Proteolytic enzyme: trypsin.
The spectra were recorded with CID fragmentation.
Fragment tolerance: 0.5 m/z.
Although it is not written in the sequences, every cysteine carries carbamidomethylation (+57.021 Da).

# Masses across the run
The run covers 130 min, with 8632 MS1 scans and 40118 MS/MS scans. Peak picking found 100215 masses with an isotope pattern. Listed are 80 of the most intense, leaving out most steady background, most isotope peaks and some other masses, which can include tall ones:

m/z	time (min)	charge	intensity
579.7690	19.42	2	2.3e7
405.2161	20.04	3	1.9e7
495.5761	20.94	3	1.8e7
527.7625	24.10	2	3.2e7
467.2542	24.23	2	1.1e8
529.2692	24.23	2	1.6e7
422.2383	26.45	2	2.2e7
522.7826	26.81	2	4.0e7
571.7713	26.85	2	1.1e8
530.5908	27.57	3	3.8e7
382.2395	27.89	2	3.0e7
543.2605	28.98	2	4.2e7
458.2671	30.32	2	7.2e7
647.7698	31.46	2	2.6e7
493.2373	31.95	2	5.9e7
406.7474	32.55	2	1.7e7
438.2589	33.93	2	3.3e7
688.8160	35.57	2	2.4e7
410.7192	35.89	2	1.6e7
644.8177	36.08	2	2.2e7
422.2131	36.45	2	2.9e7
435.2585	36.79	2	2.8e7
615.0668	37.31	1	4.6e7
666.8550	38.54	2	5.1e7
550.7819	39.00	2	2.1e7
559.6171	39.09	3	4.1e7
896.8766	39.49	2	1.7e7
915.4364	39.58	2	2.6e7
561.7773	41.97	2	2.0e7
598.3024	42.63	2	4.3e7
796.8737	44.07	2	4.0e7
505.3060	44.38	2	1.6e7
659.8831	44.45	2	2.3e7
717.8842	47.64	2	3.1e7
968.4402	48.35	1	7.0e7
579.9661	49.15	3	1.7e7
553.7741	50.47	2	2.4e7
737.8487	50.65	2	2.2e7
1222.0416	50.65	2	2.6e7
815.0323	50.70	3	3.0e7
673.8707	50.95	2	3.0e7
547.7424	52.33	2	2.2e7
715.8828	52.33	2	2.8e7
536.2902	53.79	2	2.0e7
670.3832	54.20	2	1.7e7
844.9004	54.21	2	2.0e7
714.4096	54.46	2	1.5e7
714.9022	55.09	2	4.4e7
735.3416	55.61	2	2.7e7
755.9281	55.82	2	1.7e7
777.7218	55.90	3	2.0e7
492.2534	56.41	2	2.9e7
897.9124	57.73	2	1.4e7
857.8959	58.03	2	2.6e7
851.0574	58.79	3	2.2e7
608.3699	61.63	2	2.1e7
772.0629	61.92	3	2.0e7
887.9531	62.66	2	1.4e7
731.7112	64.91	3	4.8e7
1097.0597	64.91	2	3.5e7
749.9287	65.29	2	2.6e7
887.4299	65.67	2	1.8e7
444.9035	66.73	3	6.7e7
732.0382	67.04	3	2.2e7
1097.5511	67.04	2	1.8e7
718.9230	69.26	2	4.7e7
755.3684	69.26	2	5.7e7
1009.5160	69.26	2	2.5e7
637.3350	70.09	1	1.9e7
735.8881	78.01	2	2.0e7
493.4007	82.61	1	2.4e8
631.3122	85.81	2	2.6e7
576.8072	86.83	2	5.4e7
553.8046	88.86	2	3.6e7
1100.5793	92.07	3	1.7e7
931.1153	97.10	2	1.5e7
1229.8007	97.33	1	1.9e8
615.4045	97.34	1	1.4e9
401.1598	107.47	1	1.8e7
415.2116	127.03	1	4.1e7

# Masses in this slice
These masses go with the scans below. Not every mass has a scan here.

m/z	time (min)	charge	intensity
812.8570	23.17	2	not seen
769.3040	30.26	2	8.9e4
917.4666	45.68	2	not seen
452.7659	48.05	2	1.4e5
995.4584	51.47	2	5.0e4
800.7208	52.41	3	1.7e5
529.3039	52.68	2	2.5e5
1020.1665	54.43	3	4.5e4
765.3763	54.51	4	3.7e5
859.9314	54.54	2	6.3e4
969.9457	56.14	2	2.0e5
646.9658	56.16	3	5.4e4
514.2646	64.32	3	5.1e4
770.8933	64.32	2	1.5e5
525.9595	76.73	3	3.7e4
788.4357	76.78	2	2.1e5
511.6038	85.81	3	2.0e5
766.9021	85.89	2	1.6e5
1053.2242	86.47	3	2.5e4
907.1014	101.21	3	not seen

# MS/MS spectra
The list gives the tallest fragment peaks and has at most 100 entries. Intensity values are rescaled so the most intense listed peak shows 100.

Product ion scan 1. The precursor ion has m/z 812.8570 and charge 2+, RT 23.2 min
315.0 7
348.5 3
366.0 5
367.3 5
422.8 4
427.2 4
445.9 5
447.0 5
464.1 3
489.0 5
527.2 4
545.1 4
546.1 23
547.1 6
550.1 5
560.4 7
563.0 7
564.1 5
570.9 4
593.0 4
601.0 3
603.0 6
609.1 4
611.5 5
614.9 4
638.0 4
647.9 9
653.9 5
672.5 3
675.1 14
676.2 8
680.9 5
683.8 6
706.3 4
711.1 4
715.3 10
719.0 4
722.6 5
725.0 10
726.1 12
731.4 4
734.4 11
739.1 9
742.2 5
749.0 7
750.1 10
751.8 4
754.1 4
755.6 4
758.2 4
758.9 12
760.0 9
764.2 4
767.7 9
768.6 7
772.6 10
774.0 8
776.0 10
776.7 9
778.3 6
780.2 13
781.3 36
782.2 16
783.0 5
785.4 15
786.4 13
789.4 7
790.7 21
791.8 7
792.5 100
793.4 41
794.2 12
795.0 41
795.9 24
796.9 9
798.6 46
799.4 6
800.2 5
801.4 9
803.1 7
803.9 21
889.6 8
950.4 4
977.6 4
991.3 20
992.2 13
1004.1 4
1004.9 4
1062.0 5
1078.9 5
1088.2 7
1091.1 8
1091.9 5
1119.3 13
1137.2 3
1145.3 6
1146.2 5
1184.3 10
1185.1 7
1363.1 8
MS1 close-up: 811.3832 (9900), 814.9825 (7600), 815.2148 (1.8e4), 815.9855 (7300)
Assignment: ASSSSNSDDVEGGGISR
P(correct): 90%
Peak assignments:
546.1,y6 or y11++
803.9,p-H2O++
675.1,y7
1119.3,b12-NH3
725.0,y15-H2O++
889.6,y9
676.2,y7 isotope
950.4,b10

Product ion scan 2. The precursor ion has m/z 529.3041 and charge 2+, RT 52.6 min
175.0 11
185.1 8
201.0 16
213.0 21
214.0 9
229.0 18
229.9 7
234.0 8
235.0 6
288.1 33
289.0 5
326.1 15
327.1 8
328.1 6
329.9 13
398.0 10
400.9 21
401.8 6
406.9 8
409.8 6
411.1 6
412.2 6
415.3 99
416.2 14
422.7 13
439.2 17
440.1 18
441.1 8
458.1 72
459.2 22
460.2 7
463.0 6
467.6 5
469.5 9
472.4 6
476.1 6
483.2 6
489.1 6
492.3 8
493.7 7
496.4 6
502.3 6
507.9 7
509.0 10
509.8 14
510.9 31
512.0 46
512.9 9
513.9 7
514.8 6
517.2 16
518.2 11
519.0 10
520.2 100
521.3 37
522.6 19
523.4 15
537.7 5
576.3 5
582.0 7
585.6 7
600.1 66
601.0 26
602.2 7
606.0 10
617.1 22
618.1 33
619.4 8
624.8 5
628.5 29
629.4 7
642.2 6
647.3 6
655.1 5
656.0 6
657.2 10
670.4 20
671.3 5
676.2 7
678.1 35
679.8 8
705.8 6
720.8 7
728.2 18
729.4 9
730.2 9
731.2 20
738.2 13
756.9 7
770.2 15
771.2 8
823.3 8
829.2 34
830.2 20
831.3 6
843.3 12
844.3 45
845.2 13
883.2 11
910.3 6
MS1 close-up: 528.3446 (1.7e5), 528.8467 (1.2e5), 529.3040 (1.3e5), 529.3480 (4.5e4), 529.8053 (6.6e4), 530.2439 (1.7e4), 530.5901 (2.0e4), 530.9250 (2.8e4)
Assignment: DITQAAGLLR
P(correct): 98%
Peak assignments:
520.2,p-H2O++
415.3,y8++
458.1,y4 or b4
600.1,y6 or b6
829.2,y8
288.1,y2
830.2,y8 isotope
440.1,b4-H2O or y4-H2O
229.0,b2
728.2,y7
201.0,a2
770.2,b8
329.9,b3
175.0,y1
883.2,b9
657.2,b7
771.2,b8 isotope
582.0,b6-H2O

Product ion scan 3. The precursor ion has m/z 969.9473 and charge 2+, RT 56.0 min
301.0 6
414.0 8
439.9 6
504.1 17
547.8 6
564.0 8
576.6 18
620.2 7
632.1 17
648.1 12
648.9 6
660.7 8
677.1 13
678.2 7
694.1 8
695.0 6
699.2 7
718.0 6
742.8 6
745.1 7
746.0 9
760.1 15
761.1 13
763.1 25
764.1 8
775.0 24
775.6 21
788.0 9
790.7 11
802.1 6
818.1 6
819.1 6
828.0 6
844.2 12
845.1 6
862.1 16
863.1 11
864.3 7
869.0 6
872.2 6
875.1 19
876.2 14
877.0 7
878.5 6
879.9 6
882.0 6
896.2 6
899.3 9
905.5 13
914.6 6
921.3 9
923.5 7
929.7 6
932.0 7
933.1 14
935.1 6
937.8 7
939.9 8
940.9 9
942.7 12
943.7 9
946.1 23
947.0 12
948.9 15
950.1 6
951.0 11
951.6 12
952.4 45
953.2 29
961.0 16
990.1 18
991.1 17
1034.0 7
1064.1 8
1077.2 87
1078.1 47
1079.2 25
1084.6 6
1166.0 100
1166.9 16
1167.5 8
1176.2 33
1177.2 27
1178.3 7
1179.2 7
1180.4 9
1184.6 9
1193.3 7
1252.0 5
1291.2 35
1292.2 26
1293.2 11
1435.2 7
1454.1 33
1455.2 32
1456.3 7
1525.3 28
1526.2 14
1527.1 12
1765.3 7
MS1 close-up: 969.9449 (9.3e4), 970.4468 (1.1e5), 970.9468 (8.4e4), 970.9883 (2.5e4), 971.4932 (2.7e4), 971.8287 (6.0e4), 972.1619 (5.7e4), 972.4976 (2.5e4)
Assignment: WGGLAYDVSDDQQDITR
P(correct): 99%
Peak assignments:
1077.2,y9
1078.1,y9 isotope
1291.2,y11
1454.1,y12
1176.2,y10
1455.2,y12 isotope
1525.3,y13
1177.2,y10 isotope
1292.2,y11 isotope
763.1,b7
875.1,y7
990.1,y8
632.1,y5
504.1,y4
862.1,b8
961.0,p-H2O++
760.1,y6
1526.2,y13 isotope
844.2,b8-H2O
648.1,b6
863.1,b8 isotope
764.1,b7 isotope
414.0,b4
1064.1,b10
745.1,b7-H2O
1435.2,b13
620.2,a6
301.0,b3
845.1,b8-H2O isotope

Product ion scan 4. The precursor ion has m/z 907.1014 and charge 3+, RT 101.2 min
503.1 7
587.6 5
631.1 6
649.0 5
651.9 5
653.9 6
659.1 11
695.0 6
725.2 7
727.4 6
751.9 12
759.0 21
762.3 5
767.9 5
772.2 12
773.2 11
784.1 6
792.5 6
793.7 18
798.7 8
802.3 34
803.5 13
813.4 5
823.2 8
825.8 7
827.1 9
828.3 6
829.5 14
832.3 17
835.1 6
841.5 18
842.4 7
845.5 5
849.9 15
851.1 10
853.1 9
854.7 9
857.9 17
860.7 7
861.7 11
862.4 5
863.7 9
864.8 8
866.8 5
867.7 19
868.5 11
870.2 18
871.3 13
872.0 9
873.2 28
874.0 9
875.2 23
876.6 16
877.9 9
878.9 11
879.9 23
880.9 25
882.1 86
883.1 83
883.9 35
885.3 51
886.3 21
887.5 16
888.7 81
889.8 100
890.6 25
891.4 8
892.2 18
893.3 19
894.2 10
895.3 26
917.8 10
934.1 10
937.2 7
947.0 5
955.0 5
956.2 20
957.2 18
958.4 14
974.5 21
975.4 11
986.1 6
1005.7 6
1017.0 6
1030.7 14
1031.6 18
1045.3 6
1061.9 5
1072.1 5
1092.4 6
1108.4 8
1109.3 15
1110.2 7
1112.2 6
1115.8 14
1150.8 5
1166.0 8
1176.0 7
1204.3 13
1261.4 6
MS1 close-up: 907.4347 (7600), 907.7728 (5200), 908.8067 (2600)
Assignment: [Acetyl]-MESIGVLLACPMNPYLEDQLNNR
P(correct): 90%
Peak assignments:
882.1,y14++
885.3,b8
802.3,y13++
974.5,y16++
759.0,y6
886.3,b8 isotope
956.2,b9
870.2,y7-H2O
1109.3,y19++
871.3,y7-H2O isotope
772.2,b7
659.1,b6
917.8,y15++
503.1,b4
1261.4,y10

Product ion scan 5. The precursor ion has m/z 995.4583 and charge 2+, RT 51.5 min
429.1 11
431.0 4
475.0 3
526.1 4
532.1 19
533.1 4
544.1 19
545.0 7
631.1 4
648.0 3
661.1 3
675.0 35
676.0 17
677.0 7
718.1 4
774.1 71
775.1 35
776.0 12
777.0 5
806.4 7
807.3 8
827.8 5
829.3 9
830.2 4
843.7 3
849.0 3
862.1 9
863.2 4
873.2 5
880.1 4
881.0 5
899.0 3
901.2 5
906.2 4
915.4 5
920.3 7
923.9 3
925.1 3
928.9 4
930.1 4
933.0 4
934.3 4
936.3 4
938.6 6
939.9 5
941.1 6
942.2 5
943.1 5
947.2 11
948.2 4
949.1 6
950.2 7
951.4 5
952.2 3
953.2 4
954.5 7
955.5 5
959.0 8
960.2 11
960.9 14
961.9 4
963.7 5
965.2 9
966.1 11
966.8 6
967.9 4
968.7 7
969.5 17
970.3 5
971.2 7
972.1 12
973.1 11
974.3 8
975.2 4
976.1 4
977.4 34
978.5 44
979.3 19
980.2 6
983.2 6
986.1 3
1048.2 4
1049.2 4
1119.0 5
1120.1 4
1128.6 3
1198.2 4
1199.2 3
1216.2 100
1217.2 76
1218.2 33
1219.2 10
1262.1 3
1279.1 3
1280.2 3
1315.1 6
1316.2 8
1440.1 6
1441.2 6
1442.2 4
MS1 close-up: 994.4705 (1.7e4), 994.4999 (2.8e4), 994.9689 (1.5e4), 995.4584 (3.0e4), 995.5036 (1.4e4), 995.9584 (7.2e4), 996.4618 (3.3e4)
Assignment: [Acetyl]-ATDVDMVPAGEGSSVGGPSSK
P(correct): 99%
Peak assignments:
1216.2,y14
1217.2,y14 isotope
774.1,b7
675.0,b6
775.1,b7 isotope
544.1,b5
532.1,y6
676.0,b6 isotope
429.1,b4
862.1,y10
545.0,b5 isotope
971.2,a10
942.2,b9
533.1,y6 isotope
718.1,y8
631.1,y7
863.2,y10 isotope
526.1,b5-H2O
475.0,y5

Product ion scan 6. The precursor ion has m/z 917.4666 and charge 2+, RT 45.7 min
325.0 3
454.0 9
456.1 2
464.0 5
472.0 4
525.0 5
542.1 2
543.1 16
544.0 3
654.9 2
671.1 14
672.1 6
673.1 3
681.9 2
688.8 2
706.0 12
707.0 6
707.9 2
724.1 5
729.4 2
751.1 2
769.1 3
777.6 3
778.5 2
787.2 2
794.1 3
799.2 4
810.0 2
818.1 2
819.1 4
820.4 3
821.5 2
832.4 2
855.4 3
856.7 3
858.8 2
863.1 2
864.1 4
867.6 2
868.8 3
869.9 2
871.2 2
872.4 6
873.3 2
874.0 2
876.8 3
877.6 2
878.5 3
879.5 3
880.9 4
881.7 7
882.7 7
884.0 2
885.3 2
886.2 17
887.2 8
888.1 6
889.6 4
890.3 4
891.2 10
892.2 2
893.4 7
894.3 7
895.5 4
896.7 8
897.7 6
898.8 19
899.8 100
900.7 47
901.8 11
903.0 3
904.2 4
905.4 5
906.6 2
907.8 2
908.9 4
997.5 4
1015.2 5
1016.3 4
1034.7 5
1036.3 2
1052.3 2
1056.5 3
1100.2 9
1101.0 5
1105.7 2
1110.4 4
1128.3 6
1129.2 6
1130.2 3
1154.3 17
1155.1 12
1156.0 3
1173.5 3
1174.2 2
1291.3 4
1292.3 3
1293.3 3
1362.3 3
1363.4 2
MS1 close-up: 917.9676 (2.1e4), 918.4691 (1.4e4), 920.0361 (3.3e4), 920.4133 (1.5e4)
Assignment: [Acetyl]-GAATEAYLESKPVQEAK
P(correct): 99%
Peak assignments:
886.2,y8
543.1,b6
671.1,y6
706.0,b7
454.0,b5-H2O
887.2,y8 isotope
672.1,y6 isotope
707.0,b7 isotope
1015.2,y9
525.0,b6-H2O
1016.3,y9 isotope
472.0,b5
799.2,y7
819.1,b8
1110.4,y10-H2O
544.0,b6 isotope
325.0,b4-H2O

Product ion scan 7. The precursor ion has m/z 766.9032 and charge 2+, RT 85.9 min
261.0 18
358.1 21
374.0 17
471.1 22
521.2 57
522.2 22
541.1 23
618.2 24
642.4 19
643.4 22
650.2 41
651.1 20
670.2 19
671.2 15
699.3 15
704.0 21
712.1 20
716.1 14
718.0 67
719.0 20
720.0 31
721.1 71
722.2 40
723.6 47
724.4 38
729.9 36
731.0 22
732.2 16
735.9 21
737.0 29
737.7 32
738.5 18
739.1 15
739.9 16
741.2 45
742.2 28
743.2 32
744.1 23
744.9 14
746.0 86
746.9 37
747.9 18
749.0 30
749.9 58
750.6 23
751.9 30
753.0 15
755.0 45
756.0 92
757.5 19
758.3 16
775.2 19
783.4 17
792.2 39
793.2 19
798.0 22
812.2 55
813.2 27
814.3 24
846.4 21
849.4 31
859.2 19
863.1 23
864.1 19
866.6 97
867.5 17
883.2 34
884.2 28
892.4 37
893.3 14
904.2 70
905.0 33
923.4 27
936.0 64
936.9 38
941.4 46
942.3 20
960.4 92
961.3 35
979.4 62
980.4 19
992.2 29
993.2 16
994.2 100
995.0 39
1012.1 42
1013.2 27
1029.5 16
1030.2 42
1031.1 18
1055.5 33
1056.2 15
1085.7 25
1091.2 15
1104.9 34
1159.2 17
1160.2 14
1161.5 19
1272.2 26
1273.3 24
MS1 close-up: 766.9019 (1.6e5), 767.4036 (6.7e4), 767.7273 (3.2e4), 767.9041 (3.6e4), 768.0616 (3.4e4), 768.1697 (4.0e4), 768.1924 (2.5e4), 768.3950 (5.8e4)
Assignment: GLEAAVEAAAEFLNK
P(correct): 99%
Peak assignments:
721.1,y6
521.2,y4
812.2,b9
741.2,b8
650.2,y5
722.2,y6 isotope
792.2,y7
883.2,b10
992.2,y9
742.2,b8 isotope
813.2,b9 isotope
541.1,b6
863.1,y8
522.2,y4 isotope
651.1,y5 isotope
775.2,y7-NH3
793.2,y7 isotope
670.2,b7
261.0,y2
374.0,y3
993.2,y9 isotope
1091.2,y10

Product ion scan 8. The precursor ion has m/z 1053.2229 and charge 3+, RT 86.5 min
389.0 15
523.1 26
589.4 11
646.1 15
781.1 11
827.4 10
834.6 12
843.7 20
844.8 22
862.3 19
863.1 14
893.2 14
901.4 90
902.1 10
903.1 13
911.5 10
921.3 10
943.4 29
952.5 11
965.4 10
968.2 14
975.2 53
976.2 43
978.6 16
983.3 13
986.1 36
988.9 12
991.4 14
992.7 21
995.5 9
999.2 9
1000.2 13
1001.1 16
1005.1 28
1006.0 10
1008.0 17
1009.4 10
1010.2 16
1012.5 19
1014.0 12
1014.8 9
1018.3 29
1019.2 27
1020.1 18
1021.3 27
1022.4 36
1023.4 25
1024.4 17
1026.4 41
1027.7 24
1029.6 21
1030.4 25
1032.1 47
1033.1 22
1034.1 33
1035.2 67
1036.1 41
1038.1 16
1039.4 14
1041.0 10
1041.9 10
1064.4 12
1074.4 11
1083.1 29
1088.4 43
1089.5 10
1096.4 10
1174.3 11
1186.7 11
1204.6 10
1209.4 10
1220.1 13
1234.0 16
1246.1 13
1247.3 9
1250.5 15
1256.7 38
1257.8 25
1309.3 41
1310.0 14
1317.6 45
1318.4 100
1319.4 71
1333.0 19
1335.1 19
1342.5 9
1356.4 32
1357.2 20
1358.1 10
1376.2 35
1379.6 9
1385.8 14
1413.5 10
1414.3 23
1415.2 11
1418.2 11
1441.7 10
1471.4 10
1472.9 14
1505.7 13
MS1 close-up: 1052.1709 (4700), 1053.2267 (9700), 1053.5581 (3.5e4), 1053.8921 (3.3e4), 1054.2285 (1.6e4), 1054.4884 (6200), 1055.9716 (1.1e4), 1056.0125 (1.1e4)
Assignment: VNVPIPAQYLNFDPNTGAGTIIDTGTVLTR
P(correct): 90%
Peak assignments:
1318.4,y25++
901.4,y18++
1035.2,b20++
975.2,y9 or y19++
1032.1,y20++
1317.6,y13
1088.4,y10
1026.4,b20-H2O++
1256.7,b24++
1376.2,b27-H2O++
1356.4,b12
523.1,b5
1357.2,b12 isotope
843.7,y17++
862.3,y8
1234.0,y23++
646.1,y6
389.0,y3
1472.9,y28++
1209.4,b11
1089.5,y10 isotope
1441.7,b28++

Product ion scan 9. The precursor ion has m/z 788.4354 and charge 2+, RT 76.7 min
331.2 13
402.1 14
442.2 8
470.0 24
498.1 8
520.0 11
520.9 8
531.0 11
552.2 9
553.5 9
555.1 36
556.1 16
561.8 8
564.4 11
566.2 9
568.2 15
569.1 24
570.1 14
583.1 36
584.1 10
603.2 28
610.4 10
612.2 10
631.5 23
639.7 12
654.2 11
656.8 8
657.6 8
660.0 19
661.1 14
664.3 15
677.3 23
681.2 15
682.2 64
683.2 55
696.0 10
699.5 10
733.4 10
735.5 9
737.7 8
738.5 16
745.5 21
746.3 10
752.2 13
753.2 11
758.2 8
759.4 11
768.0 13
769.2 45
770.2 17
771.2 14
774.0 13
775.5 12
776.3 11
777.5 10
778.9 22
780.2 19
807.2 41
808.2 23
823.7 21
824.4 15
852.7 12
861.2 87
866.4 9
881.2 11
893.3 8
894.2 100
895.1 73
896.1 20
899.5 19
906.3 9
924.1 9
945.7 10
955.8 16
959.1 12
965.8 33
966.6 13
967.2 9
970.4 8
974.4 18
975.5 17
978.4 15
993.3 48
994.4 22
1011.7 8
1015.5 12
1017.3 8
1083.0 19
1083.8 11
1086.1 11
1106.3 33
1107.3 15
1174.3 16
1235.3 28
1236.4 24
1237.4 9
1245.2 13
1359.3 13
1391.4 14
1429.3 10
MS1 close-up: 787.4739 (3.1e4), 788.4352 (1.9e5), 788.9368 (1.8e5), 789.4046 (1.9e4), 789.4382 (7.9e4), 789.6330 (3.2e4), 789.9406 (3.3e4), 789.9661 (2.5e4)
Assignment: AIGVELVSFEEAIAK
P(correct): 99%
Peak assignments:
894.2,y8
895.1,y8 isotope
682.2,b7
993.3,y9
769.2,b8
807.2,y7
555.1,a6
583.1,b6
1106.3,y10
470.0,b5
808.2,y7 isotope
994.4,y9 isotope
660.0,y6
770.2,b8 isotope
1107.3,y10 isotope
402.1,y4
1391.4,y13
531.0,y5
584.1,b6 isotope

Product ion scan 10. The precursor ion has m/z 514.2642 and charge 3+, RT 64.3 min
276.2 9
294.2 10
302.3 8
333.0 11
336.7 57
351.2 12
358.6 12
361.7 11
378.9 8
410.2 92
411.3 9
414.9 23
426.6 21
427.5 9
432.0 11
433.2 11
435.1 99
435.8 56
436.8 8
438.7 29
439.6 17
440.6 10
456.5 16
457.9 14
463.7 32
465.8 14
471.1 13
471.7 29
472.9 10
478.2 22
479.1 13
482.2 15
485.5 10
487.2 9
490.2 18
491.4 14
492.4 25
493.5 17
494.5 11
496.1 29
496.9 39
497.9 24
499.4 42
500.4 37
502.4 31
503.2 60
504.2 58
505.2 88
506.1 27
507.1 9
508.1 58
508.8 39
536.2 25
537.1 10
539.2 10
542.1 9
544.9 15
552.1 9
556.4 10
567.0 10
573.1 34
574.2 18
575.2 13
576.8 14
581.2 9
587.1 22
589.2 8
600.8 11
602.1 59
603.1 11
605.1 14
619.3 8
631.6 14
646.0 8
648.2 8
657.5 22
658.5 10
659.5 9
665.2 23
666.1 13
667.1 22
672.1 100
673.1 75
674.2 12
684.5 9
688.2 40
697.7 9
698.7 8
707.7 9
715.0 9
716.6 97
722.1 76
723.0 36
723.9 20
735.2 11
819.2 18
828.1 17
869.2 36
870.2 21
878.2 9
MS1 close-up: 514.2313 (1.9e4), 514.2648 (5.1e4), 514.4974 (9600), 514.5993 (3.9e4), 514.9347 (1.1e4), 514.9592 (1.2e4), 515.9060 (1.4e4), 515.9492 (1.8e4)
Assignment: PVVYNVFGEFQNK
P(correct): 99%
Peak assignments:
672.1,b6
435.1,y7++
410.2,b7++
722.1,y6 or y12++
503.2,b9++
508.1,p-H2O+++
336.7,b6++
869.2,y7
573.1,b5
438.7,b8++
536.2,y4
665.2,y5
870.2,y7 isotope
819.2,b7
576.8,b10++
666.1,y5 isotope
361.7,y6++
537.1,y4 isotope
697.7,b12++
648.2,y5-NH3

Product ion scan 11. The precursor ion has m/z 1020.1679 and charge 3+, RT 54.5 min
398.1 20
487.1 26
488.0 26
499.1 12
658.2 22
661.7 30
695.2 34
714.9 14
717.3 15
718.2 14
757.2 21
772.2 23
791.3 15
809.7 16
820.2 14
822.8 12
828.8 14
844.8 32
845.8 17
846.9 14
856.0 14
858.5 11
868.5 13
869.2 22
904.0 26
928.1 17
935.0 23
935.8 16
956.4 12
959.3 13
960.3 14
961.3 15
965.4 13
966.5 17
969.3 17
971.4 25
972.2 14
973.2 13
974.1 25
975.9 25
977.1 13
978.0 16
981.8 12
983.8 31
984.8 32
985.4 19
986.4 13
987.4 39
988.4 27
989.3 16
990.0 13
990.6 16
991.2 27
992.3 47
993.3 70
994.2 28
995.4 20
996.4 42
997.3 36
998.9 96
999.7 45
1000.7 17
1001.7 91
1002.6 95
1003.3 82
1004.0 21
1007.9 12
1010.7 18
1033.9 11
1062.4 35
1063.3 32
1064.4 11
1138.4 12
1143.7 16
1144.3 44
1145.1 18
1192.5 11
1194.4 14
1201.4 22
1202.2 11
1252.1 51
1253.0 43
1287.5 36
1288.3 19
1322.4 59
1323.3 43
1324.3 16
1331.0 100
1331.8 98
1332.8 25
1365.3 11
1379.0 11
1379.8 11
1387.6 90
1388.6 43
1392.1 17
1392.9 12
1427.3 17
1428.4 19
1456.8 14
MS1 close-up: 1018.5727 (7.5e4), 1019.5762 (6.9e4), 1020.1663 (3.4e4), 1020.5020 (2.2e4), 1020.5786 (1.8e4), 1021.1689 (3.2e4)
Assignment: M[Oxidation]HLSATDYGPYLQNEPSPLHTTTLVEK
P(correct): 99%
Peak assignments:
1331.0,y24++
1387.6,y25++
1322.4,y12
1252.1,y22++
992.3,b9
1144.3,y20++
1323.3,y12 isotope
1287.5,y23++
1062.4,y19++
904.0,y16++
772.2,b7
1201.4,y21++
398.1,b3
985.4,y17++
1392.1,b25++
791.3,y7
1138.4,y10
1033.9,y18++
1365.3,b12

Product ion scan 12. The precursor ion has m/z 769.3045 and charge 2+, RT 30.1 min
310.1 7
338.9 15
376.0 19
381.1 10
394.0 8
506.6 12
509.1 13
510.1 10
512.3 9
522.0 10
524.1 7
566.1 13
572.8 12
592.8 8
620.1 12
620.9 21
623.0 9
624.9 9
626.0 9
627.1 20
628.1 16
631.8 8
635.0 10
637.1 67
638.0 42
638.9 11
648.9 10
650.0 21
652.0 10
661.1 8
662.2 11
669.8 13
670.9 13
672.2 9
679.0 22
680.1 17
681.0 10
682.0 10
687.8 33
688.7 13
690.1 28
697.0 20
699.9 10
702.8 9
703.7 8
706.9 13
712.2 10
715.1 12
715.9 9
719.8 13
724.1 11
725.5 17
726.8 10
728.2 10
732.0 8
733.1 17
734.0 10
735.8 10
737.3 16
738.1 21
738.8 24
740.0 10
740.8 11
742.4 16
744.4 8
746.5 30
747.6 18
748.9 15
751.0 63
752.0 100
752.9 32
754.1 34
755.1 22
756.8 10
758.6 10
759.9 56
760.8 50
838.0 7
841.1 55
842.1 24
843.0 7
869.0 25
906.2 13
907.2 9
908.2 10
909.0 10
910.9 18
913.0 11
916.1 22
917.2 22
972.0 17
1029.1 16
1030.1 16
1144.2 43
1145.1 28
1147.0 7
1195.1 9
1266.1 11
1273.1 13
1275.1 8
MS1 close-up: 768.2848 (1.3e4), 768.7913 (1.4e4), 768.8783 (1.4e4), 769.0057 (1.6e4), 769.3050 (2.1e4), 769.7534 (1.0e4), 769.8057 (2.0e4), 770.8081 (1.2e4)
Assignment: YTEN[Deamidated]GMSEDEAYK
P(correct): 99%
Peak assignments:
637.1,y11++
759.9,p-H2O++
841.1,y7
1144.2,y10
754.1,y6
687.8,y12++
1145.1,y10 isotope
842.1,y7 isotope
697.0,b6
376.0,b3-H2O
972.0,y8
1029.1,y9
1273.1,y11
566.1,b5
509.1,b4
572.8,y10++
913.0,b8
381.1,y3
394.0,b3
310.1,y2

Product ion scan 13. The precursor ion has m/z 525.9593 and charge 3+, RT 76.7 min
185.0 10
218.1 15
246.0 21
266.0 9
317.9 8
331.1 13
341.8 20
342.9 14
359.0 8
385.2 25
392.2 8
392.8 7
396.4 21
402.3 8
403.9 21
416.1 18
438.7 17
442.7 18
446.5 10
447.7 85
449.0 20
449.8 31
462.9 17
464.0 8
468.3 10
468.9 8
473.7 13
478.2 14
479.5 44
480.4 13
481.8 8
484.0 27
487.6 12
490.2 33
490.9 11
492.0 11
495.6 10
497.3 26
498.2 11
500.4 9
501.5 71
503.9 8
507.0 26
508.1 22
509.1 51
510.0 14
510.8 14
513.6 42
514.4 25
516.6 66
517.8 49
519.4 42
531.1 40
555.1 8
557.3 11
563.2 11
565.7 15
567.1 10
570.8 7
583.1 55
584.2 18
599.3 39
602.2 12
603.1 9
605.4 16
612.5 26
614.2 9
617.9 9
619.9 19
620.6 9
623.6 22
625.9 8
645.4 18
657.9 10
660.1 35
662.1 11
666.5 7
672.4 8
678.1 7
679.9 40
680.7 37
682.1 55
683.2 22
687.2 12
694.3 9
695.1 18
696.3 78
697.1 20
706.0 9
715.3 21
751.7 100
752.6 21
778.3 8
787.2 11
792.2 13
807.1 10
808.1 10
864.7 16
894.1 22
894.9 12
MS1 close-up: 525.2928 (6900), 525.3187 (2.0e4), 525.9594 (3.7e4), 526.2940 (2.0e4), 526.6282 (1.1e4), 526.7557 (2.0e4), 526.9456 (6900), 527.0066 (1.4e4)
Same neutral mass as scan 9, at another charge and at about the same time. Shared peaks include scan 9's b6, b7, y5, y6, y7 and y8.
Assignment: AIGVELVSFEEAIAK
P(correct): 99%
Peak assignments:
447.7,y8++
696.3,y13++
682.1,b7
583.1,b6
679.9,b13++
531.1,y5
660.1,y6
449.8,b9-H2O++
497.3,y9++
385.2,b8++
894.1,y8
683.2,b7 isotope
715.3,b14++
403.9,y7++
584.2,b6 isotope
218.1,y2
331.1,y3
894.9,y8 isotope
807.1,y7
185.0,b2
555.1,a6

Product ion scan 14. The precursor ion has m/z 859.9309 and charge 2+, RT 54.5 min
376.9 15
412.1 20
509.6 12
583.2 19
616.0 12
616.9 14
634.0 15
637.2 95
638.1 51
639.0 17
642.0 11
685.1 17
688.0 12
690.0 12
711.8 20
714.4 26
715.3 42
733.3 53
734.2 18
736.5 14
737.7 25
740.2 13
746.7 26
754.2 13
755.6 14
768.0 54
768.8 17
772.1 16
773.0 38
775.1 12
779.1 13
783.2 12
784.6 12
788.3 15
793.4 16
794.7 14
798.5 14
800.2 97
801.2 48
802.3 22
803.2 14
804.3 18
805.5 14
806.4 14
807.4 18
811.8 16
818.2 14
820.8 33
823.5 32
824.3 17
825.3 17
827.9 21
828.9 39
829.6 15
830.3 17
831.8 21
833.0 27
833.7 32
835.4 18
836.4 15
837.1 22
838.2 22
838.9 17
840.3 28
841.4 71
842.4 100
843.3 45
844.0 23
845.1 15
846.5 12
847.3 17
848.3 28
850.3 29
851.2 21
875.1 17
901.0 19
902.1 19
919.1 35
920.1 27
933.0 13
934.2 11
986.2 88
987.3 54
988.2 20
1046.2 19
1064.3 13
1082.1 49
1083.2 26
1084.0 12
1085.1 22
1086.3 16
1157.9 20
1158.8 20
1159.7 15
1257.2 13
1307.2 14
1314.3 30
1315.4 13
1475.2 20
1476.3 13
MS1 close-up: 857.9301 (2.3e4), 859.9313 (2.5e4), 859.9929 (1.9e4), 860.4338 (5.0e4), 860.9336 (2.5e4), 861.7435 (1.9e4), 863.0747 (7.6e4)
Assignment: IAGYGGDVWYPQPAPK
P(correct): 99%
Peak assignments:
800.2,y7
637.2,y6
986.2,y8
768.0,y14++
987.3,y8 isotope
733.3,b8
638.1,y6 isotope
1082.1,b10
801.2,y7 isotope
919.1,b9
1314.3,y12
1083.2,b10 isotope
1085.1,y9
412.1,y4
734.2,b8 isotope
1086.3,y9 isotope
634.0,b7
376.9,a4
1307.2,b12
1064.3,b10-H2O
1315.4,y12 isotope
1257.2,y11
616.0,b7-H2O

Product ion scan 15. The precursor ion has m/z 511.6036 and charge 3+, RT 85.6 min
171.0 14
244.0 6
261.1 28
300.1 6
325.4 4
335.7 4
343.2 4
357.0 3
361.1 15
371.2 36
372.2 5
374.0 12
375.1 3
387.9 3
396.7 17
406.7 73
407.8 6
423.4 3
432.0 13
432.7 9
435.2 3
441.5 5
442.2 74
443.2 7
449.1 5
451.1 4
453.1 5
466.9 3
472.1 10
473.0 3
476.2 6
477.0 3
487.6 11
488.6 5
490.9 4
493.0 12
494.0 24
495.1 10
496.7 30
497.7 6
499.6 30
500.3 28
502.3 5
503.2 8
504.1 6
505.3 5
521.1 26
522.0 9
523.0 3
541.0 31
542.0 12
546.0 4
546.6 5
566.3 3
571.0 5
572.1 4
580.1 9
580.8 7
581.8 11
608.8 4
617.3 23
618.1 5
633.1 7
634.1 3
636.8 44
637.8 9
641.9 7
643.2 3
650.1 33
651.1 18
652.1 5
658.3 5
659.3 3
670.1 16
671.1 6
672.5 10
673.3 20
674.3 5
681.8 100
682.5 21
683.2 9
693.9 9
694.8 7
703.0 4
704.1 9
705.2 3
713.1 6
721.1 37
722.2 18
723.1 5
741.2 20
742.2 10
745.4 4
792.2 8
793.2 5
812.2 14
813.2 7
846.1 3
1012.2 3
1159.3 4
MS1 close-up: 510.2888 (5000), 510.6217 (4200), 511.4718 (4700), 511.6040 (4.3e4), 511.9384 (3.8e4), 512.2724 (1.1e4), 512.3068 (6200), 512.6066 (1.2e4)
The same neutral mass as scan 7, in a different charge state and at about the same time. Shared peaks include scan 7's b7, b8, b9, y3, y4, y5, y6 and y7.
Assignment: GLEAAVEAAAEFLNK
P(correct): 99%
Peak assignments:
681.8,y13++
442.2,b10++ or b5
406.7,b9++
636.8,b13++
721.1,y6
371.2,b8++ or b4
650.1,y5
541.0,b6
496.7,y9++
261.1,y2 or y4++
521.1,y4
617.3,y12++
741.2,b8
722.2,y6 isotope
651.1,y5 isotope
396.7,y7++
670.1,b7
361.1,y6++
171.0,b2
812.2,b9
432.0,y8++
374.0,y3
542.0,b6 isotope
581.8,y11++
487.6,y9-H2O++
742.2,b8 isotope
704.1,y6-NH3
693.9,b14++
580.1,b12++
522.0,y4 isotope
503.2,y4-H2O
792.2,y7
633.1,y5-NH3
813.2,b9 isotope
300.1,b3
671.1,b7 isotope
793.2,y7 isotope
1159.3,b12
634.1,y5-NH3 isotope
375.1,y3 isotope
705.2,y6-NH3 isotope

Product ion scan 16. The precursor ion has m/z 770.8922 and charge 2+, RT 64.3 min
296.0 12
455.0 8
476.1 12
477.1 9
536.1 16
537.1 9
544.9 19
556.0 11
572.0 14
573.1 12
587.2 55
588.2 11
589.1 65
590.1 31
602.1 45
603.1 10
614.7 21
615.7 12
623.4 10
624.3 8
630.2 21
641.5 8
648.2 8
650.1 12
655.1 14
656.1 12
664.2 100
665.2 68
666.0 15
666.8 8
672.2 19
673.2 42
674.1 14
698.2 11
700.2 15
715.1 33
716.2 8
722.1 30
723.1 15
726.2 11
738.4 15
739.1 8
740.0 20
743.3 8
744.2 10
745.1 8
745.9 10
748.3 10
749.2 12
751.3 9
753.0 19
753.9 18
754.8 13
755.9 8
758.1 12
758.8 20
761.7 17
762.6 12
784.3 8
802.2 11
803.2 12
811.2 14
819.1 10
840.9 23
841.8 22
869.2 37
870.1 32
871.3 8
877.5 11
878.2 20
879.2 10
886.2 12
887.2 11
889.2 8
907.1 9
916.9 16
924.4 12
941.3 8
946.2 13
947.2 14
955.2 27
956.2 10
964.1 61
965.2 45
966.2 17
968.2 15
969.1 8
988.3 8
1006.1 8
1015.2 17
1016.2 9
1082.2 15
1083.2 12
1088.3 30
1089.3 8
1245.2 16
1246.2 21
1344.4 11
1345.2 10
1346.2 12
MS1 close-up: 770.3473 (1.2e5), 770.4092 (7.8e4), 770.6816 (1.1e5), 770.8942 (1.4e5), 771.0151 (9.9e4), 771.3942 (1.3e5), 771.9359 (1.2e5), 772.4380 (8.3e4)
The same neutral mass as scan 10, at another charge and at about the same time. Shared peaks include that scan's b6, y4 and y7.
Assignment: PVVYNVFGEFQNK
P(correct): 99%
Peak assignments:
673.2,y11++
869.2,y7
722.1,y6
672.2,b6
761.7,p-H2O++
1245.2,y10
536.1,y4
723.1,y6 isotope
1082.2,y9
968.2,y8
655.1,b6-NH3
1083.2,y9 isotope
296.0,b3
556.0,b5-NH3
802.2,b7-NH3
1344.4,y11
623.4,y10++
969.1,y8 isotope
648.2,y5-NH3
988.3,b9-NH3

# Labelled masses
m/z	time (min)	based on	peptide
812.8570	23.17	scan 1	ASSSSNSDDVEGGGISR
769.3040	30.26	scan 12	YTEN[Deamidated]GMSEDEAYK
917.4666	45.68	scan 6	[Acetyl]-GAATEAYLESKPVQEAK
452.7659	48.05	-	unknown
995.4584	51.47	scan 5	[Acetyl]-ATDVDMVPAGEGSSVGGPSSK
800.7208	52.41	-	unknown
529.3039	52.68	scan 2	DITQAAGLLR
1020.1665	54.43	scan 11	M[Oxidation]HLSATDYGPYLQNEPSPLHTTTLVEK
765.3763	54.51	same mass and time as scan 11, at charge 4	M[Oxidation]HLSATDYGPYLQNEPSPLHTTTLVEK
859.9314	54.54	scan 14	IAGYGGDVWYPQPAPK
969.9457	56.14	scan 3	WGGLAYDVSDDQQDITR
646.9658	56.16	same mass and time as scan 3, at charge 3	WGGLAYDVSDDQQDITR
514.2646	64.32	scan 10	PVVYNVFGEFQNK
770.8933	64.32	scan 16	PVVYNVFGEFQNK
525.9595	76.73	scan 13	AIGVELVSFEEAIAK
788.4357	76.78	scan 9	AIGVELVSFEEAIAK
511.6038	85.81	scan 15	GLEAAVEAAAEFLNK
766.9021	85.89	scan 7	GLEAAVEAAAEFLNK
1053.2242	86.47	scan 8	VNVPIPAQYLNFDPNTGAGTIIDTGTVLTR
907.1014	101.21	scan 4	[Acetyl]-MESIGVLLACPMNPYLEDQLNNR